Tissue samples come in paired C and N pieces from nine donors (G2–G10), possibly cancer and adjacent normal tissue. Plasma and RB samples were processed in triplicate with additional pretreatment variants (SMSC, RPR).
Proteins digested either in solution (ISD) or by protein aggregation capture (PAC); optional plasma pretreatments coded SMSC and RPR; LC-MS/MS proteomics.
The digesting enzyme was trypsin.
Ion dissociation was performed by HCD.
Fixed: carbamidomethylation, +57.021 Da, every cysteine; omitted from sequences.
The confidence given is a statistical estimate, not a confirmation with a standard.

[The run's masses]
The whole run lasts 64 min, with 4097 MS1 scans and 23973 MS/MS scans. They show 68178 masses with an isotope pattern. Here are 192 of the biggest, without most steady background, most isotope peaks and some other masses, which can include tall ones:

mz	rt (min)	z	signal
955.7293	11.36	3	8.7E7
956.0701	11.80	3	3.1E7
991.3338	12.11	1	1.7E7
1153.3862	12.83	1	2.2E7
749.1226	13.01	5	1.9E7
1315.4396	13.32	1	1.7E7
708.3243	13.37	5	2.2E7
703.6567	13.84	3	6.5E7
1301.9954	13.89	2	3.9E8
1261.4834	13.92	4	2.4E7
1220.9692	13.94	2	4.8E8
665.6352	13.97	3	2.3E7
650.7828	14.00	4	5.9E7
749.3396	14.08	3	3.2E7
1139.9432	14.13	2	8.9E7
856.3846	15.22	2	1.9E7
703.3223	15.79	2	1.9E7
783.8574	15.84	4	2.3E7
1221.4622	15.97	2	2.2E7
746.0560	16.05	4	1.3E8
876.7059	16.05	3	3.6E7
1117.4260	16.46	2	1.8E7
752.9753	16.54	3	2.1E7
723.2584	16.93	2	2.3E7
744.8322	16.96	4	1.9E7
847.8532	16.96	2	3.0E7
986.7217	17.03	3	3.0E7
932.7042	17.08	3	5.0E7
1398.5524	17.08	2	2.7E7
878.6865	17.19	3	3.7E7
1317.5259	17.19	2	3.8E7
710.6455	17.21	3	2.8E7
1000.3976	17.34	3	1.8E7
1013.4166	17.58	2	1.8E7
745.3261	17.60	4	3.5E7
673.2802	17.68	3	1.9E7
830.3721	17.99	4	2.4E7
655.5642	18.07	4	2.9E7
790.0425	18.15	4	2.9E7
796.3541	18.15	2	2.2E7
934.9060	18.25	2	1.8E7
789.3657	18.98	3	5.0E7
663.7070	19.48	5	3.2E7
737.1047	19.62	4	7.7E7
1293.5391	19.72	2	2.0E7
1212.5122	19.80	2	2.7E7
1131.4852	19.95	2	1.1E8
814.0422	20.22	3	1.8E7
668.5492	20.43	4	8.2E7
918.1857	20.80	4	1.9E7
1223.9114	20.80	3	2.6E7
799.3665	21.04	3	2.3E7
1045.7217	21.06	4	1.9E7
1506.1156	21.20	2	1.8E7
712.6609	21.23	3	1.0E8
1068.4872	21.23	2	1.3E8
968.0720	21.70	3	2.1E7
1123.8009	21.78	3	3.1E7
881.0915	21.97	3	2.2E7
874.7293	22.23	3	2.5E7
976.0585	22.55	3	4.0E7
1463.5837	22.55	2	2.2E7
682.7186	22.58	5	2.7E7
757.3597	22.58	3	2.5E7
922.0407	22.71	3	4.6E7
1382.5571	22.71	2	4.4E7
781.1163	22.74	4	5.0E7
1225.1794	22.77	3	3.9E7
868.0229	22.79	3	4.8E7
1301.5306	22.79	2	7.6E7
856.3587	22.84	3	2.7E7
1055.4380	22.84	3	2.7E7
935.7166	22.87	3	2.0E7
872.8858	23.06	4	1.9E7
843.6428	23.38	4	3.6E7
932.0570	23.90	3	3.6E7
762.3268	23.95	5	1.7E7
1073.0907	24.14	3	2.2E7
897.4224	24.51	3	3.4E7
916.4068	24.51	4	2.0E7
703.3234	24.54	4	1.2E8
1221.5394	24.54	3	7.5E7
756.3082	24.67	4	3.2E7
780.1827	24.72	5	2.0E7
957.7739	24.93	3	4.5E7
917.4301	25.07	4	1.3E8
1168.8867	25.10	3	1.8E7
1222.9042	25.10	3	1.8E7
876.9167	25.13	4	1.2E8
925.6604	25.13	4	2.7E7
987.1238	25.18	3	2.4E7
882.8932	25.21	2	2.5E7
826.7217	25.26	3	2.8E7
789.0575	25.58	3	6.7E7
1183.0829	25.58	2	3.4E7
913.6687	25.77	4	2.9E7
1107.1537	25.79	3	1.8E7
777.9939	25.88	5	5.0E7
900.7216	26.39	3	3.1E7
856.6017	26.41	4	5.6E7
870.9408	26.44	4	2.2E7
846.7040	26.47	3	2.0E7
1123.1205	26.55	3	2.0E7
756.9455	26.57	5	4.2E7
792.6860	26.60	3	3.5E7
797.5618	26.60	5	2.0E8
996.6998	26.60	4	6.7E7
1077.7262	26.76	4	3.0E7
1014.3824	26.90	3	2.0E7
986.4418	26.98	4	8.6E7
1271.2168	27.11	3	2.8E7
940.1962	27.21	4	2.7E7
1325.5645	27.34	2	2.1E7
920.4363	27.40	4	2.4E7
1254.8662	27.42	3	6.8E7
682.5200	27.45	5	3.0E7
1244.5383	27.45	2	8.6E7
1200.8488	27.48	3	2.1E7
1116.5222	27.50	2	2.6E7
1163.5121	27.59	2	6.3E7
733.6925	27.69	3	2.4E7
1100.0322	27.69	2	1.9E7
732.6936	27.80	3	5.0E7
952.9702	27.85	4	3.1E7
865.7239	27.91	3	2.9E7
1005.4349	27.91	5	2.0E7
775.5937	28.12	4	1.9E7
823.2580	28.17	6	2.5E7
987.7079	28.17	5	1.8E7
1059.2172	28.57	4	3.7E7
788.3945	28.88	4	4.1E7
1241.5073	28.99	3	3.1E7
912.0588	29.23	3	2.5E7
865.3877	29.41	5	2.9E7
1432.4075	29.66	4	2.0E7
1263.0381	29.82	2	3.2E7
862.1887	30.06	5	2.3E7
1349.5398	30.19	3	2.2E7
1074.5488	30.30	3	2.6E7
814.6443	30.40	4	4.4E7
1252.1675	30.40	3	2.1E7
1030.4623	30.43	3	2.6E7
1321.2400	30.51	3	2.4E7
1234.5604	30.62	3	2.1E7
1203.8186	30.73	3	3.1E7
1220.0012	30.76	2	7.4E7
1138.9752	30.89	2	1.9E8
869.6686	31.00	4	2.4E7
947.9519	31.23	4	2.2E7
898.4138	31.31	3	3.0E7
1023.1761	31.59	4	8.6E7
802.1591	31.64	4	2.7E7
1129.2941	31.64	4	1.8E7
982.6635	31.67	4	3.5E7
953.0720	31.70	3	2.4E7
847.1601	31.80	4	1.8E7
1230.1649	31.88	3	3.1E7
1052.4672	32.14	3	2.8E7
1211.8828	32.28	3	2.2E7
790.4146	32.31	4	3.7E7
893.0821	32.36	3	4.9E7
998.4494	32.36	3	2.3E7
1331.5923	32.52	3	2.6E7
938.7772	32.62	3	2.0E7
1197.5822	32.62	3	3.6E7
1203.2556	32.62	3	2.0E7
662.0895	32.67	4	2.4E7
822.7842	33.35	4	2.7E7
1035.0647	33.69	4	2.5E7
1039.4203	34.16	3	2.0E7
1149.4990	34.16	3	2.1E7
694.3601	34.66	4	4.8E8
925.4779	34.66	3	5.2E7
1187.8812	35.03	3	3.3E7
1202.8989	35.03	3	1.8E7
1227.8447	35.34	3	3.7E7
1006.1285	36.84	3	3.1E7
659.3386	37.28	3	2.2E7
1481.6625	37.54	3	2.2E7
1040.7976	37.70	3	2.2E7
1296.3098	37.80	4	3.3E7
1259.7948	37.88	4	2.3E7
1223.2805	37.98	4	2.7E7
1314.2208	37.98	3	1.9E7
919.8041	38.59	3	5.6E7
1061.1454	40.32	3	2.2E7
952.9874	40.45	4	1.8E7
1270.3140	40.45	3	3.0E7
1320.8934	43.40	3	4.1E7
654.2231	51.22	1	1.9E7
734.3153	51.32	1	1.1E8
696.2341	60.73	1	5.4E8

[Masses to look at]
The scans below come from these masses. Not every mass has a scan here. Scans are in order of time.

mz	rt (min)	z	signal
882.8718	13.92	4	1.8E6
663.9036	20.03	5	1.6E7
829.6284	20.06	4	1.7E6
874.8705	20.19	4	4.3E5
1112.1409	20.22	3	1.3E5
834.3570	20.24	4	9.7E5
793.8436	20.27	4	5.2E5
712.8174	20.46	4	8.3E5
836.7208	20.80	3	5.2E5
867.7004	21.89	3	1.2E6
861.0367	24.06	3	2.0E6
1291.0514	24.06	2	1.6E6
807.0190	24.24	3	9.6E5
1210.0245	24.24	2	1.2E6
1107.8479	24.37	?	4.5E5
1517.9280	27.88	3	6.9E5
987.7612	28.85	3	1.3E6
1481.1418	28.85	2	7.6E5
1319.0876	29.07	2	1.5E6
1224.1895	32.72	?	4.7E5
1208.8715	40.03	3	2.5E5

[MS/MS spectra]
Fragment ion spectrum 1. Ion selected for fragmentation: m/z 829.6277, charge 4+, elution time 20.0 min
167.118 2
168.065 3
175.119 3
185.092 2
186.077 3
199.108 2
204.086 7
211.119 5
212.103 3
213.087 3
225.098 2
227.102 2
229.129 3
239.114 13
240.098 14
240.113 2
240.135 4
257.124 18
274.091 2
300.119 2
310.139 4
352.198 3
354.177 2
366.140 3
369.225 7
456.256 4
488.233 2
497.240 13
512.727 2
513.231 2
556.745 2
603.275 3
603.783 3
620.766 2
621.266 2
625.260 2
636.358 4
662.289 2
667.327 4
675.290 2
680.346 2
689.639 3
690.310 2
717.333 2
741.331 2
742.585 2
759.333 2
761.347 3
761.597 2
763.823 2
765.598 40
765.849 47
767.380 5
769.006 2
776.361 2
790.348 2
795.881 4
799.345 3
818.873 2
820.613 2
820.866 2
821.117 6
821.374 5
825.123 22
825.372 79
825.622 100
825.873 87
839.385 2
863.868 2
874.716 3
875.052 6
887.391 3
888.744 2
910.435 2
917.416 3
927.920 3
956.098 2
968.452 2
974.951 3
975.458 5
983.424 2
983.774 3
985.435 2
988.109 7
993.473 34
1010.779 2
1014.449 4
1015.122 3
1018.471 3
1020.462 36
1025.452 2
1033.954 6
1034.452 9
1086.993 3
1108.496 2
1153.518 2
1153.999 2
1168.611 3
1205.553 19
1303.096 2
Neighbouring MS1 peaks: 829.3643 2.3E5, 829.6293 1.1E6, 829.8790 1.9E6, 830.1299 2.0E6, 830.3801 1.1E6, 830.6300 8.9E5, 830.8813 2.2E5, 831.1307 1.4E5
Shortlist:
  QQPPN(+0.98)SFSQQHSETQGAEKPDPESSHSPPR, 0.90
Peak assignments:
- y1, 175.119
- internal SP, 185.092
- internal PE-CO, 199.108
- internal PN(+0.98), 213.087
- internal HS, 225.098
- internal PE, 227.102
- a2, 229.129
- b2-H2O, 239.114
- b2-NH3, 240.098
- b2, 257.124
- internal PN(+0.98)S, 300.119
- internal PPN(+0.98), 310.139
- y3-NH3, 352.198
- b3, 354.177
- y3, 369.225
- y4, 456.256
- y13^3, 488.233
- y9^2, 497.240
- y11^2, 603.275
- internal PESSHS, 625.260
- y12^2, 667.327
- b12-H2O^2, 675.290
- y6, 680.346
- y27^4, 741.331
- y28^4, 765.598
- y28^4 13C, 765.849
- y7, 767.380
- b14-H2O^2, 790.348
- y15^2, 795.881
- b14^2, 799.345
- prec-H2O^4, 825.123
- prec-NH3^4, 825.372
- prec-NH3^4 13C, 825.622
- prec-NH3^4 13C2, 825.873
- y23^3, 839.385
- b8, 887.391
- y17^2, 910.435
- y25^3, 917.416
- y18^2, 974.951
- y9-H2O, 975.458
- y27^3, 988.109
- y9, 993.473
- y19^2, 1018.471
- y28^3, 1020.462
- y20^2, 1086.993
- y10, 1108.496
- y11, 1205.553

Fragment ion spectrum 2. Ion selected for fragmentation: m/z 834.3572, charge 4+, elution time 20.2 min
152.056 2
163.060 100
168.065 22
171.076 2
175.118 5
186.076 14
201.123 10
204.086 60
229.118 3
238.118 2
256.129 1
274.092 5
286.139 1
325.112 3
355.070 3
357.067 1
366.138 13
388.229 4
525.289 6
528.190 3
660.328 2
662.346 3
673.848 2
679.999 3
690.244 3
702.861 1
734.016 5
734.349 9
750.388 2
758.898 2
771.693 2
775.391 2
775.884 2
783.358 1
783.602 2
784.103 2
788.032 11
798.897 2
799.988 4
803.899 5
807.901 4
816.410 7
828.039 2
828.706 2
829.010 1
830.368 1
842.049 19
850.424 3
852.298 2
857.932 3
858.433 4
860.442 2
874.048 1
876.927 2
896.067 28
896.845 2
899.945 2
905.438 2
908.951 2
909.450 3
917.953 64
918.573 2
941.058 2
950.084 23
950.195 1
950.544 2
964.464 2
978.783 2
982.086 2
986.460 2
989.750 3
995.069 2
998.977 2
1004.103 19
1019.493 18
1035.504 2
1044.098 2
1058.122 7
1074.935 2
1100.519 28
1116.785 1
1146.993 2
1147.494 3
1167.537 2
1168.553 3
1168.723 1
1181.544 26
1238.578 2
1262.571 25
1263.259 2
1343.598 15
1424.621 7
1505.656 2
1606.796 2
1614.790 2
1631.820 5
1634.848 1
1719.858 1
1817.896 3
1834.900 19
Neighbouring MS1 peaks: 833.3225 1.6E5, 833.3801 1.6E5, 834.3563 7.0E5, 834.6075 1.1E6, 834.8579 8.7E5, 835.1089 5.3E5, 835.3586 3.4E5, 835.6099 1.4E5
Shortlist:
  DLGPTLAN(+1702.58)STHHNVR, 0.90
Peak assignments:
- ox HexNAc-2H2O, 168.065
- y1, 175.118
- ox HexNAc-H2O, 186.076
- a2, 201.123
- ox HexNAc, 204.086
- b2, 229.118
- internal GPT-H2O, 238.118
- internal GPT, 256.129
- b3, 286.139
- ox HexHexNAc, 366.138
- y3, 388.229
- y4, 525.289
- ox Hex2HexNAc, 528.190
- y5, 662.346
- y12^2, 673.848
- Y2^3, 679.999
- Y3^3, 734.016
- Y3^3 13C, 734.349
- y14-NH3^2, 750.388
- y14^2, 758.898
- Y4^3, 788.032
- Y0^2, 816.410
- Y5^3, 842.049
- y7, 850.424
- Y1^2, 917.953
- y8, 964.464
- Y2^2, 1019.493
- y9, 1035.504
- Y3^2, 1100.519
- Y4^2, 1181.544
- Y5^2, 1262.571
- Y0, 1631.820
- Y1, 1834.900

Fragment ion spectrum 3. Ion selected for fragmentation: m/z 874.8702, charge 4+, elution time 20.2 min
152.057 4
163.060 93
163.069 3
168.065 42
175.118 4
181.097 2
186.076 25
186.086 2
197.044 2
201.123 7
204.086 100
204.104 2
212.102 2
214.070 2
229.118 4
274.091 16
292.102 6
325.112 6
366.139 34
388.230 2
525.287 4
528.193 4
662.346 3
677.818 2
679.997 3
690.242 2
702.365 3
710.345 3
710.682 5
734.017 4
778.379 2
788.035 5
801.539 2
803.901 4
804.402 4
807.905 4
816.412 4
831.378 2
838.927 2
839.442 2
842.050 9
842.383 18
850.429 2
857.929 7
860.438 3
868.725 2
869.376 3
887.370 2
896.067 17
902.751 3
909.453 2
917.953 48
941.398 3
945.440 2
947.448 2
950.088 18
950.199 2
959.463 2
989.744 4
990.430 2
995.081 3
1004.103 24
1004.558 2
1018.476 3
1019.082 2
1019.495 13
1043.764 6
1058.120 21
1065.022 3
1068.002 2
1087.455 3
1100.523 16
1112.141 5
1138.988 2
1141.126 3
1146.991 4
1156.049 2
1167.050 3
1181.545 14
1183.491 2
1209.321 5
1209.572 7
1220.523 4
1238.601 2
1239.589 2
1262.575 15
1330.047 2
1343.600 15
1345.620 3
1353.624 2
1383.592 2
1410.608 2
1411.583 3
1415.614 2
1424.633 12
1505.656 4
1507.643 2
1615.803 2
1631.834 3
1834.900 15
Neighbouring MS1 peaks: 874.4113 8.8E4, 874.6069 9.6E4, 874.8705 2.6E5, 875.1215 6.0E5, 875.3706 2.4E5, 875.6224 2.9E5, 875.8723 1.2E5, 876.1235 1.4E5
Shortlist:
  DLGPTLANSTHHNVR with an N-glycan of about 1865 Da, composition not settled, 0.90
Peak assignments:
- ox HexNAc-2H2O, 168.065
- y1, 175.118
- ox HexNAc-H2O, 186.076
- internal AN, 186.086
- a2, 201.123
- ox HexNAc, 204.086
- b2, 229.118
- ox HexHexNAc, 366.139
- y3, 388.230
- y4, 525.287
- ox Hex2HexNAc, 528.193
- y5, 662.346
- Y2^3, 679.997
- y13^2, 702.365
- Y3^3, 734.017
- Y4^3, 788.035
- Y0^2, 816.412
- Y5^3, 842.050
- Y5^3 13C, 842.383
- y7, 850.429
- Y1^2, 917.953
- y8-NH3, 947.448
- y9-NH3, 1018.476
- Y2^2, 1019.495
- Y3^2, 1100.523
- Y4^2, 1181.545
- Y5^2, 1262.575
- Y0, 1631.834
- Y1, 1834.900

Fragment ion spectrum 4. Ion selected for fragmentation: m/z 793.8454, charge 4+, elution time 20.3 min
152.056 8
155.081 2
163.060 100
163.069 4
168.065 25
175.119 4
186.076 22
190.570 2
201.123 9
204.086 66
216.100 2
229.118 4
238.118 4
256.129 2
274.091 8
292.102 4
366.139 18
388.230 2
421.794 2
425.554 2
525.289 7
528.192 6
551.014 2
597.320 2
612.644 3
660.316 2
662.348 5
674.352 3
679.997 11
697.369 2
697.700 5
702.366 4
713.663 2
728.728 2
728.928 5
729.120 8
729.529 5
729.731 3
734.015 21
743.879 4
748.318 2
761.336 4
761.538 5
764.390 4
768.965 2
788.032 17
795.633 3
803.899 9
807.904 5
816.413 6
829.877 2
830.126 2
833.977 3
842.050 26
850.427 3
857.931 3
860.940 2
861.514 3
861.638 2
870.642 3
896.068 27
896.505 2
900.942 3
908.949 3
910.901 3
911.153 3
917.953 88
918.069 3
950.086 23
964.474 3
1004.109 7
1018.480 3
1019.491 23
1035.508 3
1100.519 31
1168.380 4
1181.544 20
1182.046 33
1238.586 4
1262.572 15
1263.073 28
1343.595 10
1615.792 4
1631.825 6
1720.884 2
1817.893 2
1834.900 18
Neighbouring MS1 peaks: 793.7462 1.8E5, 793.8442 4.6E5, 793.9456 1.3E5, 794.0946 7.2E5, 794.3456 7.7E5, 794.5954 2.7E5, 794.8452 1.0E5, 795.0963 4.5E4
Shortlist:
  DLGPTLANSTHHNVR with an N-glycan of about 1541 Da, composition not settled, 0.90
Peak assignments:
- internal GP, 155.081
- ox HexNAc-2H2O, 168.065
- y1, 175.119
- ox HexNAc-H2O, 186.076
- a2, 201.123
- ox HexNAc, 204.086
- b2, 229.118
- internal GPT-H2O, 238.118
- internal GPT, 256.129
- ox HexHexNAc, 366.139
- y3, 388.230
- y4, 525.289
- ox Hex2HexNAc, 528.192
- b6, 597.320
- y5, 662.348
- Y2^3, 679.997
- y13^2, 702.366
- Y3^3, 734.015
- b8-H2O, 764.390
- Y4^3, 788.032
- Y0^2, 816.413
- Y5^3, 842.050
- y7, 850.427
- Y1^2, 917.953
- y8, 964.474
- y9-NH3, 1018.480
- Y2^2, 1019.491
- y9, 1035.508
- Y3^2, 1100.519
- Y4^2, 1181.544
- Y4^2 13C, 1182.046
- Y5^2, 1262.572
- Y5^2 13C, 1263.073
- Y0, 1631.825
- Y1, 1834.900

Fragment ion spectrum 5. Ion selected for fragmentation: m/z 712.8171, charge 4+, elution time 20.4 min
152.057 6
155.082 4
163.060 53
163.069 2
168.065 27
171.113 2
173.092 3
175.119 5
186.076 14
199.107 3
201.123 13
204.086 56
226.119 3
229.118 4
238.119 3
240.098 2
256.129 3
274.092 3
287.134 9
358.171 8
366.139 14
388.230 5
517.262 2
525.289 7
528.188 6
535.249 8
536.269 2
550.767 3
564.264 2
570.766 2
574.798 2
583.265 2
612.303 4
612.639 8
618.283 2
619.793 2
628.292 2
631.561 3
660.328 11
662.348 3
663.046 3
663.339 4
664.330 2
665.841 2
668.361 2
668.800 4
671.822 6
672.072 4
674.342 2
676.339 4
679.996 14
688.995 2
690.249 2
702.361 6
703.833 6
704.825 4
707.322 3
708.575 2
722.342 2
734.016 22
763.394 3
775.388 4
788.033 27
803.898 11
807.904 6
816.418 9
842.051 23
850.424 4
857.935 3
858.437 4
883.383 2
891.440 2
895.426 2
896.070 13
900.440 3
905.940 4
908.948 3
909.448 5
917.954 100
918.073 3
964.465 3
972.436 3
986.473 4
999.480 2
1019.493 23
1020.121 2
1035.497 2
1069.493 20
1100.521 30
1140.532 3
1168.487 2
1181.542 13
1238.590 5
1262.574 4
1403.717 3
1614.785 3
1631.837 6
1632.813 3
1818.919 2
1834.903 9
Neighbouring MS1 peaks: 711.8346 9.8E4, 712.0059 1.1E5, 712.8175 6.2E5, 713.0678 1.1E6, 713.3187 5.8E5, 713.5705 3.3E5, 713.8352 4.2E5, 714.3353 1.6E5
Shortlist:
  DLGPTLAN(+1216.42)STHHNVR, 0.90
Peak assignments:
- internal GP, 155.082
- ox HexNAc-2H2O, 168.065
- internal LG, 171.113
- y1, 175.119
- ox HexNAc-H2O, 186.076
- internal PT, 199.107
- a2, 201.123
- ox HexNAc, 204.086
- b2, 229.118
- internal GPT-H2O, 238.119
- internal GPT, 256.129
- ox HexHexNAc, 366.139
- y3, 388.230
- y4, 525.289
- ox Hex2HexNAc, 528.188
- Y3^4, 550.767
- y10^2, 574.798
- Y1^3, 612.303
- y5, 662.348
- b7, 668.361
- Y2^3, 679.996
- y13^2, 702.361
- Y3^3, 734.016
- y6, 763.394
- Y4^3, 788.033
- Y0^2, 816.418
- Y5^3, 842.051
- y7, 850.424
- Y1^2, 917.954
- y8, 964.465
- Y2^2, 1019.493
- y9, 1035.497
- Y3^2, 1100.521
- Y4^2, 1181.542
- Y5^2, 1262.574
- y13, 1403.717
- Y0, 1631.837
- Y1, 1834.903

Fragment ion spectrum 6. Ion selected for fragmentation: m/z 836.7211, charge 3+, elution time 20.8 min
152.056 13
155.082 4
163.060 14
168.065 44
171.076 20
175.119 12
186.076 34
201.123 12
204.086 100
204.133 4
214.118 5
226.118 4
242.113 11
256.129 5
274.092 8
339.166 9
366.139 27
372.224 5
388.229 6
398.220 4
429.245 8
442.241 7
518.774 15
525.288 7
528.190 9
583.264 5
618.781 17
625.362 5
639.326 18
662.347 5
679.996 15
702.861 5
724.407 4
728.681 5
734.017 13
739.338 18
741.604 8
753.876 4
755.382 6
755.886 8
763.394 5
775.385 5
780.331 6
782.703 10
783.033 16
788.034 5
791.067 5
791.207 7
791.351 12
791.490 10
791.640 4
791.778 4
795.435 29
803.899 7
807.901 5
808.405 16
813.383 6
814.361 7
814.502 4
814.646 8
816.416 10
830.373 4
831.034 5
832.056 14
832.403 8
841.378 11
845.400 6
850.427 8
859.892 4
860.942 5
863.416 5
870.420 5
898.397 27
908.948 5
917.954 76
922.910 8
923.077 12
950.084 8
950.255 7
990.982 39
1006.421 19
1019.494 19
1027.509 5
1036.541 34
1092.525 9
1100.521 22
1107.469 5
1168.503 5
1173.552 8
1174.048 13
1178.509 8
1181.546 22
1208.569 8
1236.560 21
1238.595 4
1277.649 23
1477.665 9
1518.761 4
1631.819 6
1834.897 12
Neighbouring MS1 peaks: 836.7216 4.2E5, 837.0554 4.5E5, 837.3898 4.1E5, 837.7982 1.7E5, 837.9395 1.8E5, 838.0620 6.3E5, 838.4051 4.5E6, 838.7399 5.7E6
Shortlist:
  DLGPTLANSTHHNVR carrying about 876 Da of N-glycan of unsettled composition, 0.90
Peak assignments:
- internal GP, 155.082
- ox HexNAc-2H2O, 168.065
- y1, 175.119
- ox HexNAc-H2O, 186.076
- a2, 201.123
- ox HexNAc, 204.086
- internal NV, 214.118
- internal GPT, 256.129
- ox HexHexNAc, 366.139
- y3, 388.229
- y4, 525.288
- ox Hex2HexNAc, 528.190
- y5, 662.347
- Y2^3, 679.996
- Y2+Fuc^3, 728.681
- Y3^3, 734.017
- y6, 763.394
- Y4^3, 788.034
- Y0^2, 816.416
- y7, 850.427
- Y1^2, 917.954
- Y1+Fuc^2, 990.982
- Y2^2, 1019.494
- Y2+Fuc^2, 1092.525
- Y3^2, 1100.521
- Y4^2, 1181.546
- Y0, 1631.819
- Y1, 1834.897

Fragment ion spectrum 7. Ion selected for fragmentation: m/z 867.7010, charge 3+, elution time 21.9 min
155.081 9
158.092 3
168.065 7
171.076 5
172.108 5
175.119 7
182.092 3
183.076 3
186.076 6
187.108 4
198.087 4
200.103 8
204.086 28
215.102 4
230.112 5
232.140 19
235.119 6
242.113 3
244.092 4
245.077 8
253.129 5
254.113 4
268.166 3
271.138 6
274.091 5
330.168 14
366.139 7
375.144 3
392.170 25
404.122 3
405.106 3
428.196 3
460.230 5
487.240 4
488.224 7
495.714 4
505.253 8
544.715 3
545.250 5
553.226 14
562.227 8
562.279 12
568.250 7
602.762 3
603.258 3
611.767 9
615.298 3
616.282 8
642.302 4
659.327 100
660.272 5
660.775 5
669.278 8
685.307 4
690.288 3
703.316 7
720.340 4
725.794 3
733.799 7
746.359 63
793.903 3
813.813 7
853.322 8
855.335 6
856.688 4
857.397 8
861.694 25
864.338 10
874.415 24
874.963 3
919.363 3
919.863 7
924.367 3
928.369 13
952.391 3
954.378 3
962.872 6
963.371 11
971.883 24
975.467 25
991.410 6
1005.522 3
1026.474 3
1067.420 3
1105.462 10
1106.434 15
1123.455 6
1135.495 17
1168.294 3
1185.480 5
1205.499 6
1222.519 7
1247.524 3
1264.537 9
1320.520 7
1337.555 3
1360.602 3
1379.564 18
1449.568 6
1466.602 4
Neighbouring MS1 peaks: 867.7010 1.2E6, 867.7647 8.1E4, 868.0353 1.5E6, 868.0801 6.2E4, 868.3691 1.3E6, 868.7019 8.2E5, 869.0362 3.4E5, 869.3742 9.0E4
Shortlist:
  QAAPHGASCQDVDECTQSPGLCGR, 0.99
Peak assignments:
- internal PG, 155.081
- y1-NH3, 158.092
- a2, 172.108
- y1, 175.119
- b2-H2O, 182.092
- b2-NH3, 183.076
- internal DV-CO, 187.108
- b2, 200.103
- internal DV, 215.102
- internal TQ, 230.112
- y2, 232.140
- internal PH, 235.119
- internal SPG, 242.113
- internal QD, 244.092
- internal DE, 245.077
- b5^2, 253.129
- b3-NH3, 254.113
- internal PGL, 268.166
- b3, 271.138
- y6^2, 330.168
- y3-NH3, 375.144
- y3, 392.170
- internal CQD, 404.122
- internal DEC, 405.106
- internal PGLC, 428.196
- b5-H2O, 487.240
- b5-NH3, 488.224
- b10-H2O^2, 495.714
- b5, 505.253
- b6-NH3, 545.250
- b11-H2O^2, 553.226
- b11^2, 562.227
- y10^2, 568.250
- b12-H2O^2, 602.762
- b12-NH3^2, 603.258
- b12^2, 611.767
- b7-H2O, 615.298
- b7-NH3, 616.282
- y6-NH3, 642.302
- y6, 659.327
- b13-H2O^2, 660.272
- b13-H2O^2 13C, 660.775
- b13^2, 669.278
- y12^2, 690.288
- b8-NH3, 703.316
- b8, 720.340
- b14^2, 733.799
- y7, 746.359
- b15^2, 813.813
- b16-H2O^2, 855.335
- y8-NH3, 857.397
- prec-H2O^3, 861.694
- b16^2, 864.338
- y8, 874.415
- b17-H2O^2, 919.363
- b17-NH3^2, 919.863
- b17^2, 928.369
- b18-H2O^2, 962.872
- b18-NH3^2, 963.371
- b18^2, 971.883
- y9, 975.467
- b10-NH3, 991.410
- b21^2, 1105.462
- b11-NH3, 1106.434
- b11, 1123.455
- y10, 1135.495
- b22^2, 1185.480
- b12-NH3, 1205.499
- b12, 1222.519
- y11, 1264.537
- b13-NH3, 1320.520
- b13, 1337.555
- y12, 1379.564
- b14-NH3, 1449.568
- b14, 1466.602

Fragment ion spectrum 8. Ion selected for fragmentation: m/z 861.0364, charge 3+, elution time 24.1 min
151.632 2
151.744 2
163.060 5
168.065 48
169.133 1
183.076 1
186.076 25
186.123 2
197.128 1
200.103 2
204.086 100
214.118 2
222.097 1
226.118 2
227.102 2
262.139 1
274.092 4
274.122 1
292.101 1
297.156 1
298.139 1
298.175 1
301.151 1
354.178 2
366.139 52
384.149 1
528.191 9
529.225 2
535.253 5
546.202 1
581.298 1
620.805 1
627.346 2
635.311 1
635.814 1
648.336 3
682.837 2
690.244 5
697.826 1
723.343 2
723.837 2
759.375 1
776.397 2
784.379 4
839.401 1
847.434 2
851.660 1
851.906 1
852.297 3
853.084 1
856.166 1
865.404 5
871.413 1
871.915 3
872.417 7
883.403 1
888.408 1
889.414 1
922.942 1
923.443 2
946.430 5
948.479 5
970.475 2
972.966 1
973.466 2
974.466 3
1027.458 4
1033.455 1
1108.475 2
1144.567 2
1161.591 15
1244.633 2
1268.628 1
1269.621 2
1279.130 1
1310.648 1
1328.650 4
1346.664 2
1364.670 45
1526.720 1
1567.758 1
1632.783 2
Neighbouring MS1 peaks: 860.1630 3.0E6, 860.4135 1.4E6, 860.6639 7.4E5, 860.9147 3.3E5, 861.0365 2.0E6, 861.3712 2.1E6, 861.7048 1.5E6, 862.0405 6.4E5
Shortlist:
  NVTAQICIDK carrying about 1420 Da of N-glycan of unsettled composition, 0.90
Peak assignments:
- ox HexNAc-2H2O, 168.065
- ox HexNAc-H2O, 186.076
- a2, 186.123
- internal AQ, 200.103
- ox HexNAc, 204.086
- b2, 214.118
- y2, 262.139
- internal IC, 274.122
- b3-H2O, 297.156
- b3-NH3, 298.139
- internal TAQ, 301.151
- ox HexHexNAc, 366.139
- ox Hex2HexNAc, 528.191
- y4, 535.253
- Y0^2, 581.298
- b6, 627.346
- y5, 648.336
- Y1^2, 682.837
- y6-NH3, 759.375
- y6, 776.397
- Y2^2, 784.379
- y7, 847.434
- Y3^2, 865.404
- Y4^2, 946.430
- y8, 948.479
- Y5^2, 1027.458
- Y0, 1161.591
- Y1, 1364.670
- Y2, 1567.758

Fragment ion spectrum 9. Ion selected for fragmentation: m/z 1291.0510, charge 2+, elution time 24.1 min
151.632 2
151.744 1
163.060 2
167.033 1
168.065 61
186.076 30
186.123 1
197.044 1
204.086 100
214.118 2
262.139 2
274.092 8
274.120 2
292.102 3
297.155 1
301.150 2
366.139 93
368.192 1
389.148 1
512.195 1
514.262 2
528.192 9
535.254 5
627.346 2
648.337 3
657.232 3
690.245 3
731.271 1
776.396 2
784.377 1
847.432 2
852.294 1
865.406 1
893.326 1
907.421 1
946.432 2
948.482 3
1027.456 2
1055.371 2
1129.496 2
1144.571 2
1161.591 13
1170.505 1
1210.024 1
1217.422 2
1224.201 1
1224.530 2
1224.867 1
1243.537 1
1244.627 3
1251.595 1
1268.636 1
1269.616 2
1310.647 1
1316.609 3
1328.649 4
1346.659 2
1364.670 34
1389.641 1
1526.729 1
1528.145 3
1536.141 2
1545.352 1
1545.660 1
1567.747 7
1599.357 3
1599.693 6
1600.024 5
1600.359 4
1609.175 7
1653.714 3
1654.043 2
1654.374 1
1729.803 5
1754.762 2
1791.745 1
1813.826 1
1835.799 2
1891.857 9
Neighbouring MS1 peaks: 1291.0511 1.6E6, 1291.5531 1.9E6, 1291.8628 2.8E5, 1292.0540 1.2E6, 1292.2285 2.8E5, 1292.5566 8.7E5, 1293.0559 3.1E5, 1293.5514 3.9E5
Shortlist:
  NVTAQICIDK plus an N-glycan near 1420 Da; its composition is open, 0.90
Peak assignments:
- ox HexNAc-2H2O, 168.065
- ox HexNAc-H2O, 186.076
- a2, 186.123
- ox HexNAc, 204.086
- b2, 214.118
- y2, 262.139
- internal IC, 274.120
- b3-H2O, 297.155
- internal TAQ, 301.150
- ox HexHexNAc, 366.139
- b4-H2O, 368.192
- internal CID, 389.148
- b5, 514.262
- ox Hex2HexNAc, 528.192
- y4, 535.254
- b6, 627.346
- y5, 648.337
- y6, 776.396
- Y2^2, 784.377
- y7, 847.432
- Y3^2, 865.406
- Y4^2, 946.432
- y8, 948.482
- Y5^2, 1027.456
- Y0, 1161.591
- Y1, 1364.670
- Y2, 1567.747
- Y3, 1729.803
- Y4, 1891.857

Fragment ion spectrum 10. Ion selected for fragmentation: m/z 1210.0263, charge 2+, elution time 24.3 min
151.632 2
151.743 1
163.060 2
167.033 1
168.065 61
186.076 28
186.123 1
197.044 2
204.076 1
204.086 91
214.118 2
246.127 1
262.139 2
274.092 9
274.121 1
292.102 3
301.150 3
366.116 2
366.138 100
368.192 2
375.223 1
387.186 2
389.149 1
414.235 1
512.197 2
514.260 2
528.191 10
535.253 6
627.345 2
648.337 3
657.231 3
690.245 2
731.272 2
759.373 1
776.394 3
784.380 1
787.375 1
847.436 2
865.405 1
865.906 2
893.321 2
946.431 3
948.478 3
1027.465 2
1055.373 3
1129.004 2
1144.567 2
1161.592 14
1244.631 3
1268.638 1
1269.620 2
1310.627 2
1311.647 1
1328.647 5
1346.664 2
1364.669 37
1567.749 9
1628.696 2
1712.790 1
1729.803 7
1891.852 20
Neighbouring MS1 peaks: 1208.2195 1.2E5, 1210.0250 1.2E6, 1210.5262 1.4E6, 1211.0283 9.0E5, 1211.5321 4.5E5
Shortlist:
  NVTAQICIDK plus an N-glycan near 1257 Da; its composition is open, 0.90
Peak assignments:
- ox HexNAc-2H2O, 168.065
- ox HexNAc-H2O, 186.076
- a2, 186.123
- ox HexNAc, 204.086
- b2, 214.118
- internal IC-CO, 246.127
- y2, 262.139
- internal IC, 274.121
- internal TAQ, 301.150
- ox HexHexNAc, 366.138
- b4-H2O, 368.192
- y3, 375.223
- internal CID, 389.149
- internal TAQI, 414.235
- b5, 514.260
- ox Hex2HexNAc, 528.191
- y4, 535.253
- b6, 627.345
- y5, 648.337
- y6-NH3, 759.373
- y6, 776.394
- Y2^2, 784.380
- b7, 787.375
- y7, 847.436
- Y3^2, 865.405
- Y3^2 13C, 865.906
- Y4^2, 946.431
- y8, 948.478
- Y5^2, 1027.465
- Y0, 1161.592
- Y1, 1364.669
- Y2, 1567.749
- Y3, 1729.803
- Y4, 1891.852

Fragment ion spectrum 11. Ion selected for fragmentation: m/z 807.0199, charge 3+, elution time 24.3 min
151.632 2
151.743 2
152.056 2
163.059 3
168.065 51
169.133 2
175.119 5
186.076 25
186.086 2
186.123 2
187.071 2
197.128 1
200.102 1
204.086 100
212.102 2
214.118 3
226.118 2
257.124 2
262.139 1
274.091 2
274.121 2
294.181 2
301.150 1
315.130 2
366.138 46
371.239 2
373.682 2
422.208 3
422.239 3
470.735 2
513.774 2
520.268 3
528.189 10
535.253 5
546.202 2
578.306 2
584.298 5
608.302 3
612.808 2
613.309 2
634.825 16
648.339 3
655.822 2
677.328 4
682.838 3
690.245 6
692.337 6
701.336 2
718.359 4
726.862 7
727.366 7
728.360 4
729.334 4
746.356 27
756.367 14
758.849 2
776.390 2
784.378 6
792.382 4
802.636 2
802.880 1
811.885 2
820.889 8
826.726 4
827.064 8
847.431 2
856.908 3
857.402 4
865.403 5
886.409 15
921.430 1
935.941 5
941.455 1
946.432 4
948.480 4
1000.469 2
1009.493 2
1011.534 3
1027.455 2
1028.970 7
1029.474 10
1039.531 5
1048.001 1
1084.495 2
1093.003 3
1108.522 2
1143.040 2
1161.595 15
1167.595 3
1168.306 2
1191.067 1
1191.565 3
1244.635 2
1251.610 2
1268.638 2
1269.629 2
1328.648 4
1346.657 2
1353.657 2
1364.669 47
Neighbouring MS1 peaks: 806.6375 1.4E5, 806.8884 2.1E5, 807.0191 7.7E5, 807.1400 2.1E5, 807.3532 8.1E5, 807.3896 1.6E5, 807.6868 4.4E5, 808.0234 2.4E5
Shortlist:
  N(+1257.45)VTAQICIDK, 0.90
Peak assignments:
- ox HexNAc-2H2O, 168.065
- ox HexNAc-H2O, 186.076
- a2, 186.123
- internal AQ, 200.102
- ox HexNAc, 204.086
- b2, 214.118
- y2, 262.139
- internal IC, 274.121
- internal TAQ, 301.150
- ox HexHexNAc, 366.138
- ox Hex2HexNAc, 528.189
- y4, 535.253
- y5, 648.339
- Y1^2, 682.838
- y6, 776.390
- Y2^2, 784.378
- y7, 847.431
- Y3^2, 865.403
- Y4^2, 946.432
- y8, 948.480
- Y5^2, 1027.455
- Y0, 1161.595
- Y1, 1364.669

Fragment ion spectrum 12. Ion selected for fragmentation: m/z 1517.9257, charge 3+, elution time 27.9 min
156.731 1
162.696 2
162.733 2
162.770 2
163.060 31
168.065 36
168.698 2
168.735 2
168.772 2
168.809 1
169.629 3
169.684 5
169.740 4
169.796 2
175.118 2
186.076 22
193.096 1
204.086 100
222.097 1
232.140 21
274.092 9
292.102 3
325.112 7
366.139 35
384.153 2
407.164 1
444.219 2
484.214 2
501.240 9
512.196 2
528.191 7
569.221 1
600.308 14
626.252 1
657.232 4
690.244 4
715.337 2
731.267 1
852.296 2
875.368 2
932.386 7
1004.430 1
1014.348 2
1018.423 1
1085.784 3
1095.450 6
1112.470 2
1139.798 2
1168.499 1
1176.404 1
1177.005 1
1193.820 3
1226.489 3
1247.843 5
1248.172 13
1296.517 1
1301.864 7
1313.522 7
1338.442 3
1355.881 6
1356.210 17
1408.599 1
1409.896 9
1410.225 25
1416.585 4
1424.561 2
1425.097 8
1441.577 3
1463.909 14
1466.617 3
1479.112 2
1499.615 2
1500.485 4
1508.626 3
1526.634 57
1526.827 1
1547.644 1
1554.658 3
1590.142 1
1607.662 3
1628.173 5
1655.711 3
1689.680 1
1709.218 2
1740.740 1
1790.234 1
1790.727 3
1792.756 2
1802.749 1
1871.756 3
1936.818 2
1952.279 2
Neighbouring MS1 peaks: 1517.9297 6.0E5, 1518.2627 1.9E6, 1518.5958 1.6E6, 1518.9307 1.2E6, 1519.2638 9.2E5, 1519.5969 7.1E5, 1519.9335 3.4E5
Shortlist:
  GYYNQSEAGSHTLQSMYGCDVGPDGR, glycosylated (about 1703 Da of glycan, composition uncertain), 0.90
Peak assignments:
- ox HexNAc-2H2O, 168.065
- y1, 175.118
- ox HexNAc-H2O, 186.076
- a2, 193.096
- ox HexNAc, 204.086
- y2, 232.140
- ox HexHexNAc, 366.139
- b3, 384.153
- y4, 444.219
- y5-NH3, 484.214
- y5, 501.240
- ox Hex2HexNAc, 528.191
- y6, 600.308
- b5, 626.252
- y7, 715.337
- y8, 875.368
- y9, 932.386
- y19^2, 1004.430
- Y2^3, 1085.784
- y10, 1095.450
- y21^2, 1112.470
- Y3^3, 1139.798
- Y4^3, 1193.820
- y11, 1226.489
- Y5^3, 1247.843
- Y5^3 13C, 1248.172
- y12, 1313.522
- b13, 1408.599
- y13-NH3, 1424.561
- Y0^2, 1425.097
- y13, 1441.577
- Y1^2, 1526.634
- y14, 1554.658
- Y2^2, 1628.173
- y15, 1655.711
- Y4^2, 1790.234
- Y4^2 13C, 1790.727
- y16, 1792.756
- y18, 1936.818

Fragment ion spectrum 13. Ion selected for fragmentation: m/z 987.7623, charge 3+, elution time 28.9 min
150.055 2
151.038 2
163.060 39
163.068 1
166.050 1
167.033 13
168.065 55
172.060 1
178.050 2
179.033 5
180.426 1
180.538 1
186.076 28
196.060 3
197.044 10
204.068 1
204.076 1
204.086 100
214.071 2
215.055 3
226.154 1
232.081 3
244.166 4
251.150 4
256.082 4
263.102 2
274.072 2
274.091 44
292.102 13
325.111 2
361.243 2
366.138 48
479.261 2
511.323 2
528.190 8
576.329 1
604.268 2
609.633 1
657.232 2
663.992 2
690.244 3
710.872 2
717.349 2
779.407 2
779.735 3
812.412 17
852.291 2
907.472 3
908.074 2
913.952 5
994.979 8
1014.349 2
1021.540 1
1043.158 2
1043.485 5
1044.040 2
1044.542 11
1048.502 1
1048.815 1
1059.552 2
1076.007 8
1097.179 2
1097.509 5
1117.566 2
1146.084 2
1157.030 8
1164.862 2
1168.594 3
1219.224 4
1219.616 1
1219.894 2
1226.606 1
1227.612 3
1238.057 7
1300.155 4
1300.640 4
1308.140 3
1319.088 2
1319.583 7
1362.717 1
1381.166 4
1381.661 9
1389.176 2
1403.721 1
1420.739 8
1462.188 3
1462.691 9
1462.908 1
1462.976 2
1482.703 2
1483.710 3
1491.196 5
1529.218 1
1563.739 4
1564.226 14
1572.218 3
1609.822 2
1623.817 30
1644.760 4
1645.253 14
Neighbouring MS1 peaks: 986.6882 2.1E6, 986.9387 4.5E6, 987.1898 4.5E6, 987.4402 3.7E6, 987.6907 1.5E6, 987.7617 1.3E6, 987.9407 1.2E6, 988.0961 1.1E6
Shortlist:
  FDVNQLQNTTIK, glycosylated (about 1541 Da of glycan, composition uncertain), 0.90
Peak assignments:
- ox HexNAc-2H2O, 168.065
- ox HexNAc-H2O, 186.076
- ox HexNAc, 204.086
- b2, 263.102
- y3, 361.243
- ox HexHexNAc, 366.138
- ox Hex2HexNAc, 528.190
- y5, 576.329
- b5, 604.268
- Y2^3, 609.633
- Y0^2, 710.872
- b6, 717.349
- Y1^2, 812.412
- Y2^2, 913.952
- Y3^2, 994.979
- b9-NH3, 1043.485
- Y4^2, 1076.007
- Y5^2, 1157.030
- Y0, 1420.739
- Y1, 1623.817

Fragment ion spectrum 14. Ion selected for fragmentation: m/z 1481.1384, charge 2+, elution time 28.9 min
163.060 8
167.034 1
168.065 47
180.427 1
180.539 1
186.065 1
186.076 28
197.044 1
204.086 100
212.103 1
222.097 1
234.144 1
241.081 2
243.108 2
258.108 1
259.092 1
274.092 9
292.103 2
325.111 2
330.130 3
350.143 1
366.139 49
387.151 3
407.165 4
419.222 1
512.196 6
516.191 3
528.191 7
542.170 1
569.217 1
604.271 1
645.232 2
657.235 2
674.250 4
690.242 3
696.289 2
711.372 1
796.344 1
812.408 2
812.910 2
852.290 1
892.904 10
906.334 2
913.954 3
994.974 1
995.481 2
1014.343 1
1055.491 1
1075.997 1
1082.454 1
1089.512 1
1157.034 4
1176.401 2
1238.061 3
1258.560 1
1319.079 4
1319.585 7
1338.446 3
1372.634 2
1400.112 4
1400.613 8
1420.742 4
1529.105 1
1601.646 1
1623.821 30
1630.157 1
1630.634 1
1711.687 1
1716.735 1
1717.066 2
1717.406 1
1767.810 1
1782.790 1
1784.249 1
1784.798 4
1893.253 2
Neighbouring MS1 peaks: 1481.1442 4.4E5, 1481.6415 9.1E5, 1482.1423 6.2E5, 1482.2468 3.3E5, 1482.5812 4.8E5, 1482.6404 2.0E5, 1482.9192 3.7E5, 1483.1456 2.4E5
Shortlist: none found

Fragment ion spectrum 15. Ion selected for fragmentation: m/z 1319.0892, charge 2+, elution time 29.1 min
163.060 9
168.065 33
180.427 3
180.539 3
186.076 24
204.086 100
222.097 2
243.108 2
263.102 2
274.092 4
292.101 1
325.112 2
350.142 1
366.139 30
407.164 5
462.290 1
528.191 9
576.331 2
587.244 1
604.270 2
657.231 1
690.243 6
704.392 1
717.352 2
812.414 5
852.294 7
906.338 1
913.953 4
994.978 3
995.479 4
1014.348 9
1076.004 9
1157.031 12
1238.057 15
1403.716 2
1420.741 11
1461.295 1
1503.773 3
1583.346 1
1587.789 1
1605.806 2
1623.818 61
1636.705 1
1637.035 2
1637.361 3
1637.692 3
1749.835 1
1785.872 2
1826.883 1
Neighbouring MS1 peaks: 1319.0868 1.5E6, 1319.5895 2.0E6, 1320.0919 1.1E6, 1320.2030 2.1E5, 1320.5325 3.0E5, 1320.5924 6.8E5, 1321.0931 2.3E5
Shortlist:
  FDVNQLQNTTIK carrying about 1216 Da of N-glycan of unsettled composition, 0.90
Peak assignments:
- ox HexNAc-2H2O, 168.065
- ox HexNAc-H2O, 186.076
- ox HexNAc, 204.086
- internal NQ, 243.108
- b2, 263.102
- ox HexHexNAc, 366.139
- y4, 462.290
- ox Hex2HexNAc, 528.191
- y5, 576.331
- b5-NH3, 587.244
- b5, 604.270
- y6, 704.392
- b6, 717.352
- Y1^2, 812.414
- Y2^2, 913.953
- Y3^2, 994.978
- Y3^2 13C, 995.479
- Y4^2, 1076.004
- Y5^2, 1157.031
- Y0, 1420.741
- Y1, 1623.818
- Y2, 1826.883

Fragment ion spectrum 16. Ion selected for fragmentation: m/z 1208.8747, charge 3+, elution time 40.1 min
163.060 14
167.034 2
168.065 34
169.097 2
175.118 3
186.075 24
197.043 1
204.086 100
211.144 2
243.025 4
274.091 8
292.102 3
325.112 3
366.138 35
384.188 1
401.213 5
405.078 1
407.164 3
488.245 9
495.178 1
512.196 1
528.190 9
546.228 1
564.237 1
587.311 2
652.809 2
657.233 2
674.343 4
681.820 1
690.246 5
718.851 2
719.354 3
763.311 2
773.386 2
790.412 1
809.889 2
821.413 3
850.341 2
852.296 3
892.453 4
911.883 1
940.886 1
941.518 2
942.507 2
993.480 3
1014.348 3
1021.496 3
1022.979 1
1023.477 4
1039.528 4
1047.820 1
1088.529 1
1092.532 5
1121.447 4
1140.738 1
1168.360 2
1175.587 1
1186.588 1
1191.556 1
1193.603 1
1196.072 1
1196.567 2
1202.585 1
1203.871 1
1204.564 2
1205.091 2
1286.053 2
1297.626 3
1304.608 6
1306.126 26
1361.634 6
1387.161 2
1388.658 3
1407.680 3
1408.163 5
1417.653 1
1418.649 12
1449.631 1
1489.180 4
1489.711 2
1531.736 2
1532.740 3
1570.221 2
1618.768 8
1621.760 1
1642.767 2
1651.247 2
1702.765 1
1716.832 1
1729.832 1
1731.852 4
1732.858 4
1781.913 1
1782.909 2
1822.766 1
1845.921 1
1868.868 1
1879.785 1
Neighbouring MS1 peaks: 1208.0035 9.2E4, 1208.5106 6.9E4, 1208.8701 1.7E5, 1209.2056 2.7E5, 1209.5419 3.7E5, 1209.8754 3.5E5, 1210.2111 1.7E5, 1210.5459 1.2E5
Shortlist:
  SQAPVCSPLVFSDPLM(+15.99)GPASASSSNPSSSPDDDSSK, 0.90
Peak assignments:
- b4, 384.188
- y7, 763.311
- y8, 850.341
- y19^2, 911.883
- b10-H2O, 1021.496
- b10, 1039.528
- y11, 1121.447
- b11, 1186.588
- b13, 1388.658
- y19, 1822.766
- y20, 1879.785

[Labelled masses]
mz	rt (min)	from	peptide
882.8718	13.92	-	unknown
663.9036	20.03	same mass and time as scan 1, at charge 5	QQPPN(+0.98)SFSQQHSETQGAEKPDPESSHSPPR
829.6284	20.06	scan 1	QQPPN(+0.98)SFSQQHSETQGAEKPDPESSHSPPR
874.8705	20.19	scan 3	DLGPTLANSTHHNVR, glycosylated (about 1865 Da of glycan, composition uncertain)
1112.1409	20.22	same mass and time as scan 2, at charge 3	DLGPTLAN(+1702.58)STHHNVR
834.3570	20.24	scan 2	DLGPTLAN(+1702.58)STHHNVR
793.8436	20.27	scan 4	DLGPTLANSTHHNVR plus an N-glycan near 1541 Da; its composition is open
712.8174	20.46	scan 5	DLGPTLAN(+1216.42)STHHNVR
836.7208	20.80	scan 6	DLGPTLANSTHHNVR with an N-glycan of about 876 Da, composition not settled
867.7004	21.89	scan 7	QAAPHGASCQDVDECTQSPGLCGR
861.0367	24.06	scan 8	NVTAQICIDK plus an N-glycan near 1420 Da; its composition is open
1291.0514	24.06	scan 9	NVTAQICIDK carrying about 1420 Da of N-glycan of unsettled composition
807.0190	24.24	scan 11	N(+1257.45)VTAQICIDK
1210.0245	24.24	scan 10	NVTAQICIDK with an N-glycan of about 1257 Da, composition not settled
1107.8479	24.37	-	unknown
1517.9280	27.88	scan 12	GYYNQSEAGSHTLQSMYGCDVGPDGR, glycosylated (about 1703 Da of glycan, composition uncertain)
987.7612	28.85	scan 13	FDVNQLQNTTIK, glycosylated (about 1541 Da of glycan, composition uncertain)
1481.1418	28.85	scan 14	unknown
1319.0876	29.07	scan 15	FDVNQLQNTTIK with an N-glycan of about 1216 Da, composition not settled
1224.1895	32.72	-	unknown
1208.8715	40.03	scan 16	SQAPVCSPLVFSDPLM(+15.99)GPASASSSNPSSSPDDDSSK